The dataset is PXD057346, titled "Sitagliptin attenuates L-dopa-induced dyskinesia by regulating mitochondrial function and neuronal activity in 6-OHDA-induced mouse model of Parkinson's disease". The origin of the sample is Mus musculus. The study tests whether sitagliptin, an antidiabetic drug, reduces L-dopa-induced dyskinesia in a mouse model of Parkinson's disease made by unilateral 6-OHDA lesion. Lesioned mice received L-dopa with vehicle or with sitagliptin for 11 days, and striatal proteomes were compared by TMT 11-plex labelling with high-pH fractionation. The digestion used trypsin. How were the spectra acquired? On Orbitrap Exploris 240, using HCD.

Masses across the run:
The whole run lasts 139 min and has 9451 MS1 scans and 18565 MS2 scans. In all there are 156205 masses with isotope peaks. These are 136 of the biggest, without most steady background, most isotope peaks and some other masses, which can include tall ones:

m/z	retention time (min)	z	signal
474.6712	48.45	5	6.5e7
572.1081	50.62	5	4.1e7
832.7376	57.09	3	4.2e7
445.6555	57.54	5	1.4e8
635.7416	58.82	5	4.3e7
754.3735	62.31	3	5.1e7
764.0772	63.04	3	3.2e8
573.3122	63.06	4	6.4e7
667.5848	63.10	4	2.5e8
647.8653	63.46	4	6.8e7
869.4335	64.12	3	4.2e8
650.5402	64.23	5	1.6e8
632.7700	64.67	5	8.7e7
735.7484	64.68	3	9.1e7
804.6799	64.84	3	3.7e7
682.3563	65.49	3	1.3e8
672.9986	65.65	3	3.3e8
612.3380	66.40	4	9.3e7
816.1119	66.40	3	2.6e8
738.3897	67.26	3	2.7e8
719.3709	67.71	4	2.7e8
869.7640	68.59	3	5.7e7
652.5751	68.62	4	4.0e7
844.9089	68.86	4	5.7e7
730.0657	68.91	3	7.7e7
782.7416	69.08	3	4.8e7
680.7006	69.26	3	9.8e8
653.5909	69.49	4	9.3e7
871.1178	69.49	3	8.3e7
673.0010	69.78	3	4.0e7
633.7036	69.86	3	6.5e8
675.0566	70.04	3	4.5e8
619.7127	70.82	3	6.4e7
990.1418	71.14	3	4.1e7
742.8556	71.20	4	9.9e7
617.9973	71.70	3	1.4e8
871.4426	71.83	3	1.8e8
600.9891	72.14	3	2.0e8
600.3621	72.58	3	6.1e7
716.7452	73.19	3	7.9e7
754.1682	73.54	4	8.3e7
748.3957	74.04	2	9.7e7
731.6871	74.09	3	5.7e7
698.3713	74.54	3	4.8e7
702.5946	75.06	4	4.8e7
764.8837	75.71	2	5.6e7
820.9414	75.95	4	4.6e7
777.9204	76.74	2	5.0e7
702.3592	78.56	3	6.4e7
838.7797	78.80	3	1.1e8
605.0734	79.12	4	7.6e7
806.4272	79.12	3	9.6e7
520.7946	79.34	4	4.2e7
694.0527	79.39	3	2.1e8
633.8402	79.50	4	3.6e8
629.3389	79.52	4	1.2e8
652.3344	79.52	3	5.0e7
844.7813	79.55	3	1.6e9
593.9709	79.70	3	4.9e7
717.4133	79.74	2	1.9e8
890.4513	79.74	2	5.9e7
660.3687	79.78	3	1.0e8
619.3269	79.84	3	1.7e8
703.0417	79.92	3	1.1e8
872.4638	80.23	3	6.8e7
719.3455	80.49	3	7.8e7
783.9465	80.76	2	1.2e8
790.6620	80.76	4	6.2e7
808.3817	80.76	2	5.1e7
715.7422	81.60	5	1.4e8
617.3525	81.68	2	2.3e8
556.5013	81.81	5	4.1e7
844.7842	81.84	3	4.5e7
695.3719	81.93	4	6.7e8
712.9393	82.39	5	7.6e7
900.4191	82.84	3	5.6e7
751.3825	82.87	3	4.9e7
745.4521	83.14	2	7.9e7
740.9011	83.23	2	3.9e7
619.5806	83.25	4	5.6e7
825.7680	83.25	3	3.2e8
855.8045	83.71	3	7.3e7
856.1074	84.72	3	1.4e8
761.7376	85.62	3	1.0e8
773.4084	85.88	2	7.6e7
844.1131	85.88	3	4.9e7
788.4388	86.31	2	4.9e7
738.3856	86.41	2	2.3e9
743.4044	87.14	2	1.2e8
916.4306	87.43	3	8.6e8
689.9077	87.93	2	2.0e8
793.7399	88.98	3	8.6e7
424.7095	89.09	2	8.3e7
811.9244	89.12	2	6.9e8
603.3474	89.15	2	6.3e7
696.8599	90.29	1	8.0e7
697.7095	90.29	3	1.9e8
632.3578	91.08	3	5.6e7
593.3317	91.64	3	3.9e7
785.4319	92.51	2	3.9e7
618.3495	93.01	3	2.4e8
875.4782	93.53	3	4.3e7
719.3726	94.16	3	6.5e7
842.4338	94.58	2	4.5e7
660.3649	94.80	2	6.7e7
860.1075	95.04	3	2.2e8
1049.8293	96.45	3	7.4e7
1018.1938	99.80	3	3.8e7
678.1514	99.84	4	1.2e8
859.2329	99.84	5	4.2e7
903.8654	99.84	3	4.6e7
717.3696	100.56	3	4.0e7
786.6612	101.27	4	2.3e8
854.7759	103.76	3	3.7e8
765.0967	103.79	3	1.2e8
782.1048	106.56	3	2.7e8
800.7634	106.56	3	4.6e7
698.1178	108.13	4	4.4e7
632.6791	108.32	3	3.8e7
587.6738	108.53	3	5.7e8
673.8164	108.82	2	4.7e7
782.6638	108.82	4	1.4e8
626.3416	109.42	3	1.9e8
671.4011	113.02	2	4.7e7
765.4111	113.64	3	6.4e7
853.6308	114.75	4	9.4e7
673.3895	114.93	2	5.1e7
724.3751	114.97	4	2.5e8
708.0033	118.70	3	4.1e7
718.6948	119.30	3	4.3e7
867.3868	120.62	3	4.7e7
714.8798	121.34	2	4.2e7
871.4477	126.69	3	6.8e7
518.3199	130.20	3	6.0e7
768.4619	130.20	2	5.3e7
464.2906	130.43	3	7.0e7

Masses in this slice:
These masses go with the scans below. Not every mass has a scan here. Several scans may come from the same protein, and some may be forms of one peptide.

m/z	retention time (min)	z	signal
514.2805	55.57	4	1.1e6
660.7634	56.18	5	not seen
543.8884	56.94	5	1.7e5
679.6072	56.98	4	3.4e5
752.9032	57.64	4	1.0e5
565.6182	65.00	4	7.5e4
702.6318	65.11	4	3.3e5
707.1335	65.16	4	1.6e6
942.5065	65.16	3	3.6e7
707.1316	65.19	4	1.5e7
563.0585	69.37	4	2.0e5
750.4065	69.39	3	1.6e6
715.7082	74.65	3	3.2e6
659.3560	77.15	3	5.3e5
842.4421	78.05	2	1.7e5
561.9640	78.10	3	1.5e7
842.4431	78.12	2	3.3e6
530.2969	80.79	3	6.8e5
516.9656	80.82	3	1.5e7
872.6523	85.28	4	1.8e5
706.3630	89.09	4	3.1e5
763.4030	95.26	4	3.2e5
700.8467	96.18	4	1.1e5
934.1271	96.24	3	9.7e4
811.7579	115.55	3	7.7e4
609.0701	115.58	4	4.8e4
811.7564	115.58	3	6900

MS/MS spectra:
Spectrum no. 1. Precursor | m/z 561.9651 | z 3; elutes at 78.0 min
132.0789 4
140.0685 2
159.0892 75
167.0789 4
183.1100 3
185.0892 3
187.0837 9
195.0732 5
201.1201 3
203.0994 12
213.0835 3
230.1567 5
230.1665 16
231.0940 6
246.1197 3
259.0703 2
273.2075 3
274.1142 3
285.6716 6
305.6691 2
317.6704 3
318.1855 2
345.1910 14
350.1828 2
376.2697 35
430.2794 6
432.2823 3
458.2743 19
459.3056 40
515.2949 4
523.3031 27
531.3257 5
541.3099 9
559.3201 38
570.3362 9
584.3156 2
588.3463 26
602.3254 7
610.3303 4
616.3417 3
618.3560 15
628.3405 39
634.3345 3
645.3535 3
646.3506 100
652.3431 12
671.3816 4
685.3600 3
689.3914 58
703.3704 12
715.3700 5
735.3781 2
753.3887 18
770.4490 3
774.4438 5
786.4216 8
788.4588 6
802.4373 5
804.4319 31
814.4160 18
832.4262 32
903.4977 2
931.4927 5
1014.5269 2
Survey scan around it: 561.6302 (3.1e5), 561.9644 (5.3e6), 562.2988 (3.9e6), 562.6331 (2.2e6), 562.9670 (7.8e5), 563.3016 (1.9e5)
Peptide call: (+229.16)-DLTSWVTEM(+15.99)K(+229.16)
Posterior probability: 0.99
Could also be: none found
Assigned peaks:
imm W: 159.0892
int(VT-H2O): 183.1100
int(VT): 201.1201
int(TE-CO): 203.0994
int(TE-H2O): 213.0835
intact tag: 230.1665
int(TE): 231.0940
int(SW-CO): 246.1197
int(SW): 274.1142
y3-H2O(2+): 317.6704
b1: 345.1910
y1: 376.2697
a2: 430.2794
b2: 458.2743
y2-CH4SO: 459.3056
y2: 523.3031
a3: 531.3257
b3-H2O: 541.3099
b3: 559.3201
y3-CH4SO: 588.3463
a4: 618.3560
b4-H2O: 628.3405
y3-H2O: 634.3345
b4: 646.3506
y3: 652.3431
y4-CH4SO: 689.3914
y4-H2O: 735.3781
y4: 753.3887
y5-CH4SO: 788.4588
a5: 804.4319
b5-H2O: 814.4160
b5: 832.4262
a6: 903.4977
b6: 931.4927
b7-H2O: 1014.5269

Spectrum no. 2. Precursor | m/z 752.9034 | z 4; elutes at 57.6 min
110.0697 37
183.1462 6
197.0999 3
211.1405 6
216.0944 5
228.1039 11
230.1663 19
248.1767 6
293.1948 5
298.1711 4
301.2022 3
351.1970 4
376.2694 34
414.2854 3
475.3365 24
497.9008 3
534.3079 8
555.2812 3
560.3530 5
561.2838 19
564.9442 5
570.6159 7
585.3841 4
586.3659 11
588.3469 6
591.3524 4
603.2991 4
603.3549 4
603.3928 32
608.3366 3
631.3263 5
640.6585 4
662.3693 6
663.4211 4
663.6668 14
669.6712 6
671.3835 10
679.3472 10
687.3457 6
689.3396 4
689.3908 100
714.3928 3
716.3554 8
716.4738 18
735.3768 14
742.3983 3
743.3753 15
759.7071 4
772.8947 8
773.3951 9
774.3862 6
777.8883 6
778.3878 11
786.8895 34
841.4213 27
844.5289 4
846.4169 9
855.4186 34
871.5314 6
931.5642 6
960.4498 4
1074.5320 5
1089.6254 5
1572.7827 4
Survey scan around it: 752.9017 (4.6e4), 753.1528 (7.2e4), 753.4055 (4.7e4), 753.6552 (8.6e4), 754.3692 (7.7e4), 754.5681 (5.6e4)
Peptide call: (+229.16)-ALC(+57.02)AEADRLQQSHPLSASQIQVK(+229.16)
Posterior probability: 0.99
Could also be: none found
Assigned peaks:
imm H: 110.0697
int(PL-CO): 183.1462
int(PL): 211.1405
int(QS): 216.0944
intact tag: 230.1663
int(PLS): 298.1711
b1: 301.2022
y1: 376.2694
b2: 414.2854
y2: 475.3365
b13(3+): 570.6159
y3-H2O: 585.3841
y3-NH3: 586.3659
y3: 603.3928
b15(3+): 640.6585
b16(3+): 669.6712
b10(2+): 679.3472
y4: 716.4738
b11(2+): 743.3753
b5: 774.3862
b12-H2O(2+): 777.8883
b12-H2O(2+) isotope: 778.3878
b12(2+): 786.8895
y5: 844.5289
b13-H2O(2+): 846.4169
b13(2+): 855.4186
y6: 931.5642
b7: 960.4498
y8: 1089.6254
b12: 1572.7827

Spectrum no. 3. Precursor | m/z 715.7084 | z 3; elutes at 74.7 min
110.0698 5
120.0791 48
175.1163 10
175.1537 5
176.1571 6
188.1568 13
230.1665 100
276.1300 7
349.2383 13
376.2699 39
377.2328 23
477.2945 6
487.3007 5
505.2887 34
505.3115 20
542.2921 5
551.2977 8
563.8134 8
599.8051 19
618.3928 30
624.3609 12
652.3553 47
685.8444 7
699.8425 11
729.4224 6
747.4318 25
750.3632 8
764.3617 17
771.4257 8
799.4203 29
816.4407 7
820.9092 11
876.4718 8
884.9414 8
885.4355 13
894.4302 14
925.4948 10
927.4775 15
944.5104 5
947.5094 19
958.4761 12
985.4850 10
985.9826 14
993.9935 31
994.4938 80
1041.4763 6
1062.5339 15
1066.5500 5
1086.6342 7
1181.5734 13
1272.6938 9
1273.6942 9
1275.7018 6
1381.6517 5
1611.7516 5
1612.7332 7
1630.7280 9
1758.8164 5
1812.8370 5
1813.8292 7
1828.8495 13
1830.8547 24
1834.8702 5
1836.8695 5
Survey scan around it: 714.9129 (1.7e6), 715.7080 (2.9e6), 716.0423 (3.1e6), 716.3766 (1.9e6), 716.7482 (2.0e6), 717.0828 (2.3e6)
Peptide call: (+229.16)-FQFFQRDAEELEK(+229.16)
Posterior probability: 0.99
Could also be: none found
Assigned peaks:
imm F: 120.0791
intact tag: 230.1665
int(QF): 276.1300
a1: 349.2383
y1: 376.2699
b1: 377.2328
a2: 477.2945
y2-H2O: 487.3007
b2: 505.2887
y2: 505.3115
b6(2+): 542.2921
b7(2+): 599.8051
y3: 618.3928
a3: 624.3609
b3: 652.3553
b9(2+): 699.8425
y4-H2O: 729.4224
y4: 747.4318
b10(2+): 764.3617
a4: 771.4257
b4: 799.4203
b11(2+): 820.9092
y5: 876.4718
y12(2+): 884.9414
y12(2+) isotope: 885.4355
b5: 927.4775
y6: 947.5094
y7: 1062.5339
b6-NH3: 1066.5500
b7-NH3: 1181.5734
b9-NH3: 1381.6517

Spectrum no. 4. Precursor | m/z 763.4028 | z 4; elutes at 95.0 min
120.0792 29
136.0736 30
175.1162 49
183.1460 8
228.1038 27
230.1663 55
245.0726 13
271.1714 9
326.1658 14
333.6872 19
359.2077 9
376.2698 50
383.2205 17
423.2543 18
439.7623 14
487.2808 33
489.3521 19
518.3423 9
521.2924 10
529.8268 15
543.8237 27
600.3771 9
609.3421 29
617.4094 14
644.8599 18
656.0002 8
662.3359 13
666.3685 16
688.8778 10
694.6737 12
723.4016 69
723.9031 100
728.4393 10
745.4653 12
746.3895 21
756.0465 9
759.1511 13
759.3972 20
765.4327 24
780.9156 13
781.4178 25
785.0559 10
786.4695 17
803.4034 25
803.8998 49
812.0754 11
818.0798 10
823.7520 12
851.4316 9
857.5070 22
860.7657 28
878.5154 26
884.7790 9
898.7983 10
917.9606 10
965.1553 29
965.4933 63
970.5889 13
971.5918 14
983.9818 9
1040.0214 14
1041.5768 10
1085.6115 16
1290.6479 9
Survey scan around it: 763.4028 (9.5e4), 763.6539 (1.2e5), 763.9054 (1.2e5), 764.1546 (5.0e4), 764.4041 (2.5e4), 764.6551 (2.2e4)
Peptide call: (+229.16)-EK(+229.16)EQLMASDDFGRDLASVQALLR
Posterior probability: 0.99
Could also be: none found
Assigned peaks:
imm F: 120.0792
y1: 175.1162
intact tag: 230.1663
y2-NH3: 271.1714
b1: 359.2077
b3(2+): 423.2543
b4(2+): 487.2808
b5(2+): 543.8237
y5: 600.3771
b6(2+): 609.3421
b7(2+): 644.8599
b13(3+): 656.0002
y13(2+): 723.4016
y13(2+) isotope: 723.9031
int(K(+229.16)EQL): 728.4393
p-NH3(4+): 759.1511
p-NH3(4+) isotope: 759.3972
y14(2+): 780.9156
y7: 786.4695
b10(2+): 803.4034
y8: 857.5070
y9: 970.5889
y9 isotope: 971.5918
y10: 1085.6115

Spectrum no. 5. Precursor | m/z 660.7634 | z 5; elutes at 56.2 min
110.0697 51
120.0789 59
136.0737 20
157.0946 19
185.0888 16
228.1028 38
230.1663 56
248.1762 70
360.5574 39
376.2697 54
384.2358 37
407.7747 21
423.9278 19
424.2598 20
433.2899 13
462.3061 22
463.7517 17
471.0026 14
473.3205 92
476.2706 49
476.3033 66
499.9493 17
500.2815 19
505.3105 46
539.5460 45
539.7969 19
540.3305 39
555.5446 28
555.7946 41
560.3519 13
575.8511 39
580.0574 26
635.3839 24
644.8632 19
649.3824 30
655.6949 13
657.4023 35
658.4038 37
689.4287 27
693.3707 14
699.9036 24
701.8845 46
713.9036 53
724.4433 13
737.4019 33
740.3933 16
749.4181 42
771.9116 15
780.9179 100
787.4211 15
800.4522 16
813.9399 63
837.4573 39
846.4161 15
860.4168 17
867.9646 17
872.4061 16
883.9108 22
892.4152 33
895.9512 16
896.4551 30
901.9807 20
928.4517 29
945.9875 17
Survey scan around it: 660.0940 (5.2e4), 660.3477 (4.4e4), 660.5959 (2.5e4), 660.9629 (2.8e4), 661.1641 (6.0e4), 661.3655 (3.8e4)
Peptide call: (+229.16)-VQK(+229.16)HQAFEAELSANQSRIDALEK(+229.16)
Posterior probability: 0.99
Could also be: none found
Assigned peaks:
imm H: 110.0697
imm F: 120.0789
intact tag: 230.1663
b5(3+): 360.5574
y1: 376.2697
b6(3+): 384.2358
b3(2+): 407.7747
b8(3+): 476.2706
b4(2+): 476.3033
b9(3+): 499.9493
b9(3+) isotope: 500.2815
y2: 505.3105
b5(2+): 540.3305
b6(2+): 575.8511
y9(2+): 644.8632
b7(2+): 649.3824
y4: 689.4287
y10-NH3(2+): 693.3707
y10(2+): 701.8845
b8(2+): 713.9036
y11(2+): 737.4019
b9(2+): 749.4181
y12-H2O(2+): 771.9116
y12(2+): 780.9179
y5-NH3: 787.4211
b10(2+): 813.9399
y13(2+): 837.4573
y14(2+): 901.9807

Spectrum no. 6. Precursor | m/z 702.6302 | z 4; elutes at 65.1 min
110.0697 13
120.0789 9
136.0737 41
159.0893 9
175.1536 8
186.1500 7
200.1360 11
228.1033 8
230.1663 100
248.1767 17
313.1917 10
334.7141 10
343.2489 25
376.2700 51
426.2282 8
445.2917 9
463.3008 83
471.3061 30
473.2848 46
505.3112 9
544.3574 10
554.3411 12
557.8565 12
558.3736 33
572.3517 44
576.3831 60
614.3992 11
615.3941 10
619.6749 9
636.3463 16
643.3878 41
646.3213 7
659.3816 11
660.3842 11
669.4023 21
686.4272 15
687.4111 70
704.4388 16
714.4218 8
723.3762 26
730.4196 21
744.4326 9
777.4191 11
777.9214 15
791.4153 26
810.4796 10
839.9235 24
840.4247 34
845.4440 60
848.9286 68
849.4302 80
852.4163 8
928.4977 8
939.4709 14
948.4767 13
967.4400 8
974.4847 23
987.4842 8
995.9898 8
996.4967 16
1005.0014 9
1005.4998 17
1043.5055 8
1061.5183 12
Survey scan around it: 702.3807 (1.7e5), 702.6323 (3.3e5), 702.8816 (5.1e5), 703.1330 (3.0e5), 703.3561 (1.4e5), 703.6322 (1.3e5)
Peptide call: unassigned

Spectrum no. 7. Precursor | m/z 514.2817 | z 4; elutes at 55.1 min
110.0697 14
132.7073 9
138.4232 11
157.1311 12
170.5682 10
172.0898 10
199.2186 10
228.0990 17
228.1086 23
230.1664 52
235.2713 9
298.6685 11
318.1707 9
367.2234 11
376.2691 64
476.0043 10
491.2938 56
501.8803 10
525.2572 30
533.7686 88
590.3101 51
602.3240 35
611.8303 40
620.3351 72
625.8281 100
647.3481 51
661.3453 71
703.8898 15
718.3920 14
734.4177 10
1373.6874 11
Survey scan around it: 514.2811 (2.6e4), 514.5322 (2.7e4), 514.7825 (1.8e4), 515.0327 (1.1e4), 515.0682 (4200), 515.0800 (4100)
Peptide call: (+229.16)-HEGLERDLAALEDK(+229.16)
Posterior probability: 0.99
Could also be: none found
Assigned peaks:
imm H: 110.0697
intact tag: 230.1664
b1: 367.2234
y1: 376.2691
y2: 491.2938
b7-NH3(2+): 525.2572
b7(2+): 533.7686
b8(2+): 590.3101
y3-H2O: 602.3240
y3: 620.3351
b9(2+): 625.8281
b10(2+): 661.3453

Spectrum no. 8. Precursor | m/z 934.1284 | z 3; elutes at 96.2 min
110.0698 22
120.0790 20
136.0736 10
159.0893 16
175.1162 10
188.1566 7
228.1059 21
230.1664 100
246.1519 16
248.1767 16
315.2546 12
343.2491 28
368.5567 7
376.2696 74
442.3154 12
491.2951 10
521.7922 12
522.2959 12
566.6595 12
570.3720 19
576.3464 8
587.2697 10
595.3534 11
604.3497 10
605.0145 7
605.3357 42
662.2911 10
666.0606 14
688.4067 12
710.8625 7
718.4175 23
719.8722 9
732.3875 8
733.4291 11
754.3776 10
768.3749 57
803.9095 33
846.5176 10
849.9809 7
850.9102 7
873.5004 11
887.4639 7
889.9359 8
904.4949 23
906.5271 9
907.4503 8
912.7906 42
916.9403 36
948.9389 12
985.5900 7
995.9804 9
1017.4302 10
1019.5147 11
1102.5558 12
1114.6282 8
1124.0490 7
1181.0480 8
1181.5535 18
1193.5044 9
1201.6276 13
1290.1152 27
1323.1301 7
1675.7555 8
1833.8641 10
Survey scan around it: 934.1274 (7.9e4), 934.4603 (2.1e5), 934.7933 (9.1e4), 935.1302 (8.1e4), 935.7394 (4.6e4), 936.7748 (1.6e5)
Peptide call: (+229.16)-LVQYLREC(+57.02)EDVM(+15.99)DWINDK(+229.16)
Posterior probability: 0.99
Could also be: none found
Assigned peaks:
imm Y: 136.0736
imm W: 159.0893
intact tag: 230.1664
y2(2+): 246.1519
a1: 315.2546
b1: 343.2491
y1: 376.2696
b2: 442.3154
y2: 491.2951
b3: 570.3720
y3: 605.3357
b9(2+): 710.8625
y4: 718.4175
b4: 733.4291
b10(2+): 768.3749
b5: 846.5176
y5-NH3: 887.4639
y5: 904.4949
p-CH4SO(3+): 912.7906
b13(2+): 948.9389
b6-NH3: 985.5900
y6: 1019.5147
y7-CH4SO: 1102.5558
b7-NH3: 1114.6282
y8-CH4SO: 1201.6276

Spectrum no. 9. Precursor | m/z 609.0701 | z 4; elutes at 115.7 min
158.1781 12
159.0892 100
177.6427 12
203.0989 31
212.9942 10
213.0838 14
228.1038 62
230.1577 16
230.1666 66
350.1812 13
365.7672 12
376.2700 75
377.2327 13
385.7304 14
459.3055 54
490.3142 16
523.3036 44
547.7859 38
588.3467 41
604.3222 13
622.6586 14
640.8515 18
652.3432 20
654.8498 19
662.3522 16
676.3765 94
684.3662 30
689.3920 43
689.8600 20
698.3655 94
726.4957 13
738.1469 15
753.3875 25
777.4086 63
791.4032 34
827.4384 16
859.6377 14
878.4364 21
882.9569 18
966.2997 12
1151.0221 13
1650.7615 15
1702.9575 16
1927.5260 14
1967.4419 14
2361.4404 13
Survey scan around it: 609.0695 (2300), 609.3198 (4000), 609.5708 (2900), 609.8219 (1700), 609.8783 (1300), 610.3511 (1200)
Compared with scan 1, the neutral mass is about 749.38 Da heavier. Recurring here: scan 1's y1, y2, y3 and y4.
Peptide call: (+229.16)-FLADFRDLTSWVTEM(+15.99)K(+229.16)
Posterior probability: 0.99
Could also be: none found
Assigned peaks:
imm W: 159.0892
intact tag: 230.1666
y1: 376.2700
b1: 377.2327
y2-CH4SO: 459.3055
b2: 490.3142
y2: 523.3036
b7(2+): 547.7859
y3-CH4SO: 588.3467
b8(2+): 604.3222
y3: 652.3432
b9(2+): 654.8498
b4: 676.3765
y4-CH4SO: 689.3920
b10(2+): 698.3655
y4: 753.3875
b11(2+): 791.4032

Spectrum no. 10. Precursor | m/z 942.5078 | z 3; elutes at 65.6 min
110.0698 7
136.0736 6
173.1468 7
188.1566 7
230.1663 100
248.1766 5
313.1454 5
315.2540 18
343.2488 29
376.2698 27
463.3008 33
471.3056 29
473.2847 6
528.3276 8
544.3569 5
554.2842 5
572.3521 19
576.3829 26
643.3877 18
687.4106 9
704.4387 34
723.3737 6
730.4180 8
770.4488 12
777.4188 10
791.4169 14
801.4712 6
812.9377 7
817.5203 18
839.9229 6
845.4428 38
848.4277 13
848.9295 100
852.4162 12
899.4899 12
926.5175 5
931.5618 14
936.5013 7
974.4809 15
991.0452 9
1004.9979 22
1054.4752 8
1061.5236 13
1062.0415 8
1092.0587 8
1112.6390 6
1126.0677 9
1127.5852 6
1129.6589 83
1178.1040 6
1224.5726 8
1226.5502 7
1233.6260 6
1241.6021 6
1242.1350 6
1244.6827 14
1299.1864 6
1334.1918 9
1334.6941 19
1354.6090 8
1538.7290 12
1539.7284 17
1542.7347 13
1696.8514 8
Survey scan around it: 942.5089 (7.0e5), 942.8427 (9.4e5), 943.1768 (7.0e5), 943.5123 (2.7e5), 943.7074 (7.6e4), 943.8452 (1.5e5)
Peptide call: (+229.16)-LQTASDESYK(+229.16)DPTNIQLSK(+229.16)
Posterior probability: 0.99
Could also be: none found
Assigned peaks:
imm Y: 136.0736
intact tag: 230.1663
int(PTN): 313.1454
a1: 315.2540
b1: 343.2488
y1: 376.2698
y2: 463.3008
b2: 471.3056
int(K(+229.16)D): 473.2847
a3: 544.3569
int(PTNIQ): 554.2842
b3: 572.3521
y3: 576.3829
b4: 643.3877
y4-NH3: 687.4106
y4: 704.4387
int(SYK(+229.16)D): 723.3737
b5: 730.4180
b10(2+): 791.4169
y10(2+): 801.4712
y5: 817.5203
b11-H2O(2+): 839.9229
b6: 845.4428
b11(2+): 848.9295
y12(2+): 926.5175
y6: 931.5618
p-H2O(3+): 936.5013
b7: 974.4809
y13(2+): 991.0452
b14(2+): 1004.9979
b8: 1061.5236
y15(2+): 1092.0587
y8-NH3: 1112.6390
y16(2+): 1127.5852
y8: 1129.6589
y17(2+): 1178.1040
b9: 1224.5726
y18-NH3(2+): 1233.6260
y18(2+): 1242.1350
y9: 1244.6827
b11: 1696.8514

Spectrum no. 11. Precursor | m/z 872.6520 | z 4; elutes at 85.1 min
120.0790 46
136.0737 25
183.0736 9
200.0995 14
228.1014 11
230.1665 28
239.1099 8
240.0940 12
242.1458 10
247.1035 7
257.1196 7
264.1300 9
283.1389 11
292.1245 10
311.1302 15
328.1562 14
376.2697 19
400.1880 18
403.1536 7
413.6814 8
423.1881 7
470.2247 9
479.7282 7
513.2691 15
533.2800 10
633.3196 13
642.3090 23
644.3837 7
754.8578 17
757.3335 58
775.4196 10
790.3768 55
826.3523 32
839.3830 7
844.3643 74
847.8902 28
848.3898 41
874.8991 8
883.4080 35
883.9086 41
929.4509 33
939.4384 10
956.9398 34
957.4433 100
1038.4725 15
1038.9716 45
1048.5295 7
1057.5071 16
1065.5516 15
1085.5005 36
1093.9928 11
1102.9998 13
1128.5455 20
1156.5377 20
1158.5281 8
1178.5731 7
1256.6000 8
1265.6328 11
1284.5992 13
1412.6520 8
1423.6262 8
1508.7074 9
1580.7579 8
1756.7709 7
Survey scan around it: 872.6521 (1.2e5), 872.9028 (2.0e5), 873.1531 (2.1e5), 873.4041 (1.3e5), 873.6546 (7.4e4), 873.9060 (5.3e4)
Peptide call: RQDLEDSLQAQQYFADANEAESWMREK(+229.16)
Posterior probability: 0.99
Could also be: none found
Assigned peaks:
imm F: 120.0790
imm Y: 136.0737
int(QA): 200.0995
intact tag: 230.1665
int(LQ): 242.1458
int(QQ): 257.1196
int(QY-CO): 264.1300
int(QY): 292.1245
int(QAQ): 328.1562
y1: 376.2697
b3: 400.1880
int(ESW): 403.1536
b7-H2O(2+): 413.6814
b8-H2O(2+): 470.2247
b4: 513.2691
y6(2+): 533.2800
y8(2+): 633.3196
b5: 642.3090
y3-NH3: 644.3837
y10(2+): 754.8578
b6: 757.3335
y4-NH3: 775.4196
y11(2+): 790.3768
b7-H2O: 826.3523
y12-NH3(2+): 839.3830
b7: 844.3643
y12(2+): 847.8902
y12(2+) isotope: 848.3898
y13-NH3(2+): 874.8991
y13(2+): 883.4080
y13(2+) isotope: 883.9086
a8: 929.4509
b8-H2O: 939.4384
y14(2+): 956.9398
b8: 957.4433
y15(2+): 1038.4725
y6-NH3: 1048.5295
a9: 1057.5071
y6: 1065.5516
b9: 1085.5005
y16-NH3(2+): 1093.9928
a10: 1128.5455
b10: 1156.5377
a11: 1256.6000
y8: 1265.6328
b11: 1284.5992
b12: 1412.6520
y10: 1508.7074

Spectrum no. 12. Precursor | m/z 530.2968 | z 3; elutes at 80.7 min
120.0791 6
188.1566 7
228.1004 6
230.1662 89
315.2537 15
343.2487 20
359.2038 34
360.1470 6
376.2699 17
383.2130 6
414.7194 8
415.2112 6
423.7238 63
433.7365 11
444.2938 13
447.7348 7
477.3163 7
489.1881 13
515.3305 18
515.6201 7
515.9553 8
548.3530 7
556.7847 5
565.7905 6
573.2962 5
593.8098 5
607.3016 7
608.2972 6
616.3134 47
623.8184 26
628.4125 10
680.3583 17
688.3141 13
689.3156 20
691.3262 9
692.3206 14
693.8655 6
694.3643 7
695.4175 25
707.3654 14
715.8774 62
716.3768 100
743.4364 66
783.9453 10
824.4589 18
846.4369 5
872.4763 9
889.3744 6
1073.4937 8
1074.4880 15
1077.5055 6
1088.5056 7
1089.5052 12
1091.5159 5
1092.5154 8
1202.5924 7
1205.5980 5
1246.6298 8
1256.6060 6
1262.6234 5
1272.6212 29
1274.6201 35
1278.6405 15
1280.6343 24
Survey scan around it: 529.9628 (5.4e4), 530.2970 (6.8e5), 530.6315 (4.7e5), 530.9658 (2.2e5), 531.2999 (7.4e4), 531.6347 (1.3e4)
Peptide call: (+229.16)-ITALDEFATK(+229.16) and a sodium ion in place of a proton (+21.982 Da), position not fixed by the fragments
Posterior probability: 0.90
Could also be: none found
Assigned peaks:
imm F: 120.0791
intact tag: 230.1662
a1: 315.2537
b1: 343.2487
y1: 376.2699
y5-H2O(2+): 414.7194
y5-NH3(2+): 415.2112
y5(2+): 423.7238
b2: 444.2938
y2: 477.3163
b3: 515.3305
y3: 548.3530
y8(2+): 573.2962
y9(2+): 623.8184
b4: 628.4125
y4: 695.4175
b5: 743.4364
y5: 846.4369
y9: 1246.6298

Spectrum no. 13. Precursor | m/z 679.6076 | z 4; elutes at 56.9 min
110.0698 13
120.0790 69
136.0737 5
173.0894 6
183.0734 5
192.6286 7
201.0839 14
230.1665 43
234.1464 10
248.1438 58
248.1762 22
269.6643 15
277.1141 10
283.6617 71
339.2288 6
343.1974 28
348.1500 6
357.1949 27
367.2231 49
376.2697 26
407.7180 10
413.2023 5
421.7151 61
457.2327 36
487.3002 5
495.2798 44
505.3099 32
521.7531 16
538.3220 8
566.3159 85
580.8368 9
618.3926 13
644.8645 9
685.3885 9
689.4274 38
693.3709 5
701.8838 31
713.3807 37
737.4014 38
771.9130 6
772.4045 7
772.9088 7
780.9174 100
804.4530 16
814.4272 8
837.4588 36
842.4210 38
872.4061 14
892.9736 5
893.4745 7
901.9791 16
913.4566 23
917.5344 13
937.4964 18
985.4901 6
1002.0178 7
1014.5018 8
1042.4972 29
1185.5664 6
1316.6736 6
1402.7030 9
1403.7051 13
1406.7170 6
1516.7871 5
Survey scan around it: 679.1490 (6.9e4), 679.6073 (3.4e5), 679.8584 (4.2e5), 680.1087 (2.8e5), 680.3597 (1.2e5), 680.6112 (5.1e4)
Relative to scan 5, the neutral mass is about 584.38 Da lighter. Shared peaks include scan 5's y2, y4, y9(2+), y10(2+), y11(2+), y12(2+), y13(2+) and y14(2+). Moved by the same mass, divided by the ion's charge: that scan's b5(2+) to 248.1438 (b2(2+) here), b6(2+) to 283.6617 (b3(2+) here), b7(2+) to 357.1949 (b4(2+) here), b8(2+) to 421.7151 (b5(2+) here), b9(2+) to 457.2327 (b6(2+) here).
Peptide call: (+229.16)-HQAFEAELSANQSRIDALEK(+229.16)
Posterior probability: 0.99
Could also be: none found
Assigned peaks:
imm H: 110.0698
imm F: 120.0790
int(EA-CO): 173.0894
int(EA-H2O): 183.0734
int(EA): 201.0839
intact tag: 230.1665
b2(2+): 248.1438
int(FE): 277.1141
b3(2+): 283.6617
a1: 339.2288
int(AFE): 348.1500
b4(2+): 357.1949
b1: 367.2231
y1: 376.2697
b5-NH3(2+): 413.2023
b5(2+): 421.7151
b6(2+): 457.2327
y2-H2O: 487.3002
b2: 495.2798
y2: 505.3099
b7(2+): 521.7531
a3: 538.3220
b3: 566.3159
y8(2+): 580.8368
y3: 618.3926
y9(2+): 644.8645
a4: 685.3885
y4: 689.4274
y10-NH3(2+): 693.3709
y10(2+): 701.8838
b4: 713.3807
y11(2+): 737.4014
y12-H2O(2+): 771.9130
y12-NH3(2+): 772.4045
y12-NH3(2+) isotope: 772.9088
y12(2+): 780.9174
y5: 804.4530
a5: 814.4272
y13(2+): 837.4588
b5: 842.4210
y14-H2O(2+): 892.9736
y14-NH3(2+): 893.4745
y14(2+): 901.9791
b6: 913.4566
y6: 917.5344
y15(2+): 937.4964
y16(2+): 1002.0178
a7: 1014.5018
b7: 1042.4972

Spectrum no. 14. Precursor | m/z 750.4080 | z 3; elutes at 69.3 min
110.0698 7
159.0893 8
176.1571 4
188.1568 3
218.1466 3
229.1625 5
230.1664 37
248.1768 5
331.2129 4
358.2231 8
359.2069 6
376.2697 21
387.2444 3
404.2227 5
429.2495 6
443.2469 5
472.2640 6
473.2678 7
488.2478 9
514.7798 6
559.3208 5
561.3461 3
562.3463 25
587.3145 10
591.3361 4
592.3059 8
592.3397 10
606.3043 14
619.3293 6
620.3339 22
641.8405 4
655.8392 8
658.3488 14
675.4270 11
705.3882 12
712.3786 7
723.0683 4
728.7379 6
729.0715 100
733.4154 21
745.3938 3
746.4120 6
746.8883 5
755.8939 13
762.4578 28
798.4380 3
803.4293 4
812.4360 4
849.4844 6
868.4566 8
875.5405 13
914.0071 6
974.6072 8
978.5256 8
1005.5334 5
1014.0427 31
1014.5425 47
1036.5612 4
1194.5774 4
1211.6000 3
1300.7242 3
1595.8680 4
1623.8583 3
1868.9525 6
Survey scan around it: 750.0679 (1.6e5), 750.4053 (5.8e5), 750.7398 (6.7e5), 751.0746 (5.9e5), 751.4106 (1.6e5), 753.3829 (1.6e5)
Peptide call: (+229.16)-EEVAARM(+15.99)NEVISLWK(+229.16)
Posterior probability: 0.99
Could also be: none found
Assigned peaks:
imm W: 159.0893
intact tag: 230.1664
a1: 331.2129
b1: 359.2069
y1: 376.2697
b6(2+): 443.2469
b2: 488.2478
a3: 559.3208
y2: 562.3463
b3: 587.3145
b4: 658.3488
y3: 675.4270
p-CH4SO(3+): 729.0715
y4: 762.4578
b6-NH3: 868.4566
y5: 875.5405
y6: 974.6072
b9-CH4SO: 1211.6000
y9-CH4SO: 1300.7242
b13-CH4SO: 1623.8583

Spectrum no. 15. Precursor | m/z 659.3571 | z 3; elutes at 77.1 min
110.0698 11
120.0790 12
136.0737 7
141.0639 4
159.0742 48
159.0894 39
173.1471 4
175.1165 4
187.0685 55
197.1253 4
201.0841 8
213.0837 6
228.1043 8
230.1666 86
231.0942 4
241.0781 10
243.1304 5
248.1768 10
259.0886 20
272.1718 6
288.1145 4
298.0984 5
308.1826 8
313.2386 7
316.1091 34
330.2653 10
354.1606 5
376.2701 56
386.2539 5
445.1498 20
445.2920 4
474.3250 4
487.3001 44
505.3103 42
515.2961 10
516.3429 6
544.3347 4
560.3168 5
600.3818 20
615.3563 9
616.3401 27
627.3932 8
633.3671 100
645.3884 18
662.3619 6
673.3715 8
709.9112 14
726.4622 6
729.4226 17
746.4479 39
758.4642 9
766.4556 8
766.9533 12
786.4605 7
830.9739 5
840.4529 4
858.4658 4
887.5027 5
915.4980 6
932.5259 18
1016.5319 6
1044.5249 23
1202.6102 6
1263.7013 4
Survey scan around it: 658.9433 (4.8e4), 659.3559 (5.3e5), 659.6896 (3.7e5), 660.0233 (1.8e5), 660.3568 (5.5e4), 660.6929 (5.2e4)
Peptide call: DAEELEK(+229.16)WIQEK(+229.16)
Posterior probability: 0.99
Could also be: none found
Assigned peaks:
a2: 159.0742
imm W: 159.0894
b2: 187.0685
int(AE): 201.0841
intact tag: 230.1666
int(EE-CO): 231.0942
int(EE-H2O): 241.0781
int(EL): 243.1304
int(EE): 259.0886
a3: 288.1145
b3-H2O: 298.0984
y3-H2O(2+): 308.1826
b3: 316.1091
y1: 376.2701
b4: 445.1498
y2-H2O: 487.3001
y2: 505.3103
int(K(+229.16)W-CO): 516.3429
int(K(+229.16)W): 544.3347
int(LEK(+229.16)): 600.3818
y3-H2O: 615.3563
y3-NH3: 616.3401
y3: 633.3671
y6(2+): 645.3884
y7(2+): 709.9112
y4-NH3: 729.4226
y4: 746.4479
y8(2+): 766.4556
y8(2+) isotope: 766.9533
int(LEK(+229.16)W): 786.4605
y9(2+): 830.9739
y5-NH3: 915.4980
y5: 932.5259
a7: 1016.5319
b7: 1044.5249

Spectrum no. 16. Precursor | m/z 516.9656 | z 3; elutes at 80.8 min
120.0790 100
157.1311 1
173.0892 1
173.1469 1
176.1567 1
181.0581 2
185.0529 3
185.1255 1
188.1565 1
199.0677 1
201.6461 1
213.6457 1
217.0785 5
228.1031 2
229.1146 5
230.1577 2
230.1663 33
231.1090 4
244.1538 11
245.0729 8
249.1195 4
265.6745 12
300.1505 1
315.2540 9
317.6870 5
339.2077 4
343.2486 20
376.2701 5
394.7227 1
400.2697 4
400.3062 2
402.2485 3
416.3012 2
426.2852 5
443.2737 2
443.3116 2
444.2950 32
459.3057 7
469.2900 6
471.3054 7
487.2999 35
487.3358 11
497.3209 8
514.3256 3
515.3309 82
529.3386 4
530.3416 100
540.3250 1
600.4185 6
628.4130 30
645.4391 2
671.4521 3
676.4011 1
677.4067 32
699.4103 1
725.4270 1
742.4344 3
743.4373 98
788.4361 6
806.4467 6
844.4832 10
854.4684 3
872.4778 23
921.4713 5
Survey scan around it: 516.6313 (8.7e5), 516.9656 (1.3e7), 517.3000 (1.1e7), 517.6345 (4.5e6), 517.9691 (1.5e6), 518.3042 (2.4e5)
Against scan 12, the neutral mass is about 39.99 Da lighter. The peaks in common include scan 12's b1, b2, b3, b4, b5 and y1. Shifted by that mass: that scan's y5 to 806.4467.
Peptide call: (+229.16)-ITALDEFAT(-18.01)K(+229.16)
Posterior probability: 0.90
Could also be: none found
Assigned peaks:
imm F: 120.0790
int(AL-CO): 157.1311
int(TA): 173.0892
int(AL): 185.1255
int(DE-CO): 217.0785
int(LD): 229.1146
y2(2+): 230.1577
intact tag: 230.1663
int(DE): 245.0729
y3(2+): 265.6745
int(ALD): 300.1505
a1: 315.2540
y4(2+): 339.2077
b1: 343.2486
y1: 376.2701
y5-H2O(2+): 394.7227
a2: 416.3012
b2-H2O: 426.2852
b2: 444.2950
y2: 459.3057
a3: 487.3358
b3-H2O: 497.3209
b3: 515.3309
y3: 530.3416
a4: 600.4185
b4: 628.4130
y4: 677.4067
b5-H2O: 725.4270
b5: 743.4373
y5-H2O: 788.4361
y5: 806.4467
a6: 844.4832
b6-H2O: 854.4684
b6: 872.4778
y6: 921.4713

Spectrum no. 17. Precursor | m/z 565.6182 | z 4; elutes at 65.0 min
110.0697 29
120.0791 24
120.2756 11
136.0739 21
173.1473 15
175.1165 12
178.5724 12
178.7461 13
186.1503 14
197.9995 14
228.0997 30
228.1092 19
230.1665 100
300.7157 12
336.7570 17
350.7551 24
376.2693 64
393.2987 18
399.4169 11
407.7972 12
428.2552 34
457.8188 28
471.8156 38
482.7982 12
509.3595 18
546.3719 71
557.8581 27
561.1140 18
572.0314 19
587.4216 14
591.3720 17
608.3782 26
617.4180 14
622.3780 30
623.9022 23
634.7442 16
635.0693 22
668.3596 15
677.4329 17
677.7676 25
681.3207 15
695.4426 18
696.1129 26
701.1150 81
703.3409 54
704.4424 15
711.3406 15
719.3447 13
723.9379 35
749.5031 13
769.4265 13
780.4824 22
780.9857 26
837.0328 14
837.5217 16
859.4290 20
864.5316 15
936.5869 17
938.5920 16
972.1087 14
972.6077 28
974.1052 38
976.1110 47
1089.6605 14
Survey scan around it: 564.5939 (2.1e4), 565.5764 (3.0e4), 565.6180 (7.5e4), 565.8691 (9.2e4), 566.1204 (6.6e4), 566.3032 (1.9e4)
Peptide call: (+229.16)-K(+229.16)LLEATELK(+229.16)GIK(+229.16)
Posterior probability: 0.99
Could also be: none found
Assigned peaks:
intact tag: 230.1665
b2(2+): 350.7551
y1: 376.2693
b4(2+): 471.8156
y3: 546.3719
b6(2+): 557.8581
p-H2O(4+): 561.1140
b9(3+): 572.0314
b1: 587.4216
b7(2+): 622.3780
y7(2+): 623.9022
y9(2+): 723.9379
y10(2+): 780.4824
y10(2+) isotope: 780.9857
y11(2+): 837.0328

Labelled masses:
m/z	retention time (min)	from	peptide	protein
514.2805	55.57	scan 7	(+229.16)-HEGLERDLAALEDK(+229.16)	Sptan1
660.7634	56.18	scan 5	(+229.16)-VQK(+229.16)HQAFEAELSANQSRIDALEK(+229.16)	Sptan1
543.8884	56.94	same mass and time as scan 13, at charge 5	(+229.16)-HQAFEAELSANQSRIDALEK(+229.16)	Sptan1
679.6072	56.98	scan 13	(+229.16)-HQAFEAELSANQSRIDALEK(+229.16)	Sptan1
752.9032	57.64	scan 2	(+229.16)-ALC(+57.02)AEADRLQQSHPLSASQIQVK(+229.16)	Sptan1
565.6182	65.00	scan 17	(+229.16)-K(+229.16)LLEATELK(+229.16)GIK(+229.16)	Sptan1
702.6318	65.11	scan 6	not assigned	-
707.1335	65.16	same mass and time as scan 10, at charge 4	(+229.16)-LQTASDESYK(+229.16)DPTNIQLSK(+229.16)	a variant or close relative of Sptan1
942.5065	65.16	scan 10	(+229.16)-LQTASDESYK(+229.16)DPTNIQLSK(+229.16)	a variant or close relative of Sptan1
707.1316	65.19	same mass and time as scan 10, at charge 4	(+229.16)-LQTASDESYK(+229.16)DPTNIQLSK(+229.16)	a variant or close relative of Sptan1
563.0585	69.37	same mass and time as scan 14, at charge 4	(+229.16)-EEVAARM(+15.99)NEVISLWK(+229.16)	Sptan1
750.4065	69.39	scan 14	(+229.16)-EEVAARM(+15.99)NEVISLWK(+229.16)	Sptan1
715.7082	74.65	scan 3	(+229.16)-FQFFQRDAEELEK(+229.16)	Sptan1
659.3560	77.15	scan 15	DAEELEK(+229.16)WIQEK(+229.16)	Sptan1
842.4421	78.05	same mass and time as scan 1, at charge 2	(+229.16)-DLTSWVTEM(+15.99)K(+229.16)	Sptan1
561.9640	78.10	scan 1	(+229.16)-DLTSWVTEM(+15.99)K(+229.16)	Sptan1
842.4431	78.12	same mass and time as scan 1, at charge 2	(+229.16)-DLTSWVTEM(+15.99)K(+229.16)	Sptan1
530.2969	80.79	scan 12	(+229.16)-ITALDEFATK(+229.16), carrying a sodium ion in place of a proton (+21.982 Da) at an undetermined site	Sptan1
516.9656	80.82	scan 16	(+229.16)-ITALDEFAT(-18.01)K(+229.16)	Sptan1
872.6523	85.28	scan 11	RQDLEDSLQAQQYFADANEAESWMREK(+229.16)	Sptan1
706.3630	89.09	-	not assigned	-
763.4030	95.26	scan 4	(+229.16)-EK(+229.16)EQLMASDDFGRDLASVQALLR	Sptan1
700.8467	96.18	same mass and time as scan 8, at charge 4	(+229.16)-LVQYLREC(+57.02)EDVM(+15.99)DWINDK(+229.16)	Sptan1
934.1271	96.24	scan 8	(+229.16)-LVQYLREC(+57.02)EDVM(+15.99)DWINDK(+229.16)	Sptan1
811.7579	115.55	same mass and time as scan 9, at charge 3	(+229.16)-FLADFRDLTSWVTEM(+15.99)K(+229.16)	Sptan1
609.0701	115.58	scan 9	(+229.16)-FLADFRDLTSWVTEM(+15.99)K(+229.16)	Sptan1
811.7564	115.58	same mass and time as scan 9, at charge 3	(+229.16)-FLADFRDLTSWVTEM(+15.99)K(+229.16)	Sptan1

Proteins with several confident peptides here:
- Scans 1, 2, 3, 4, 5, 7, 8, 9, 10, 11, 12, 13, 14, 15, 16 and 17: 15 peptides of Spectrin alpha chain, non-erythrocytic 1 (Sptan1, P16546) or of its close relatives.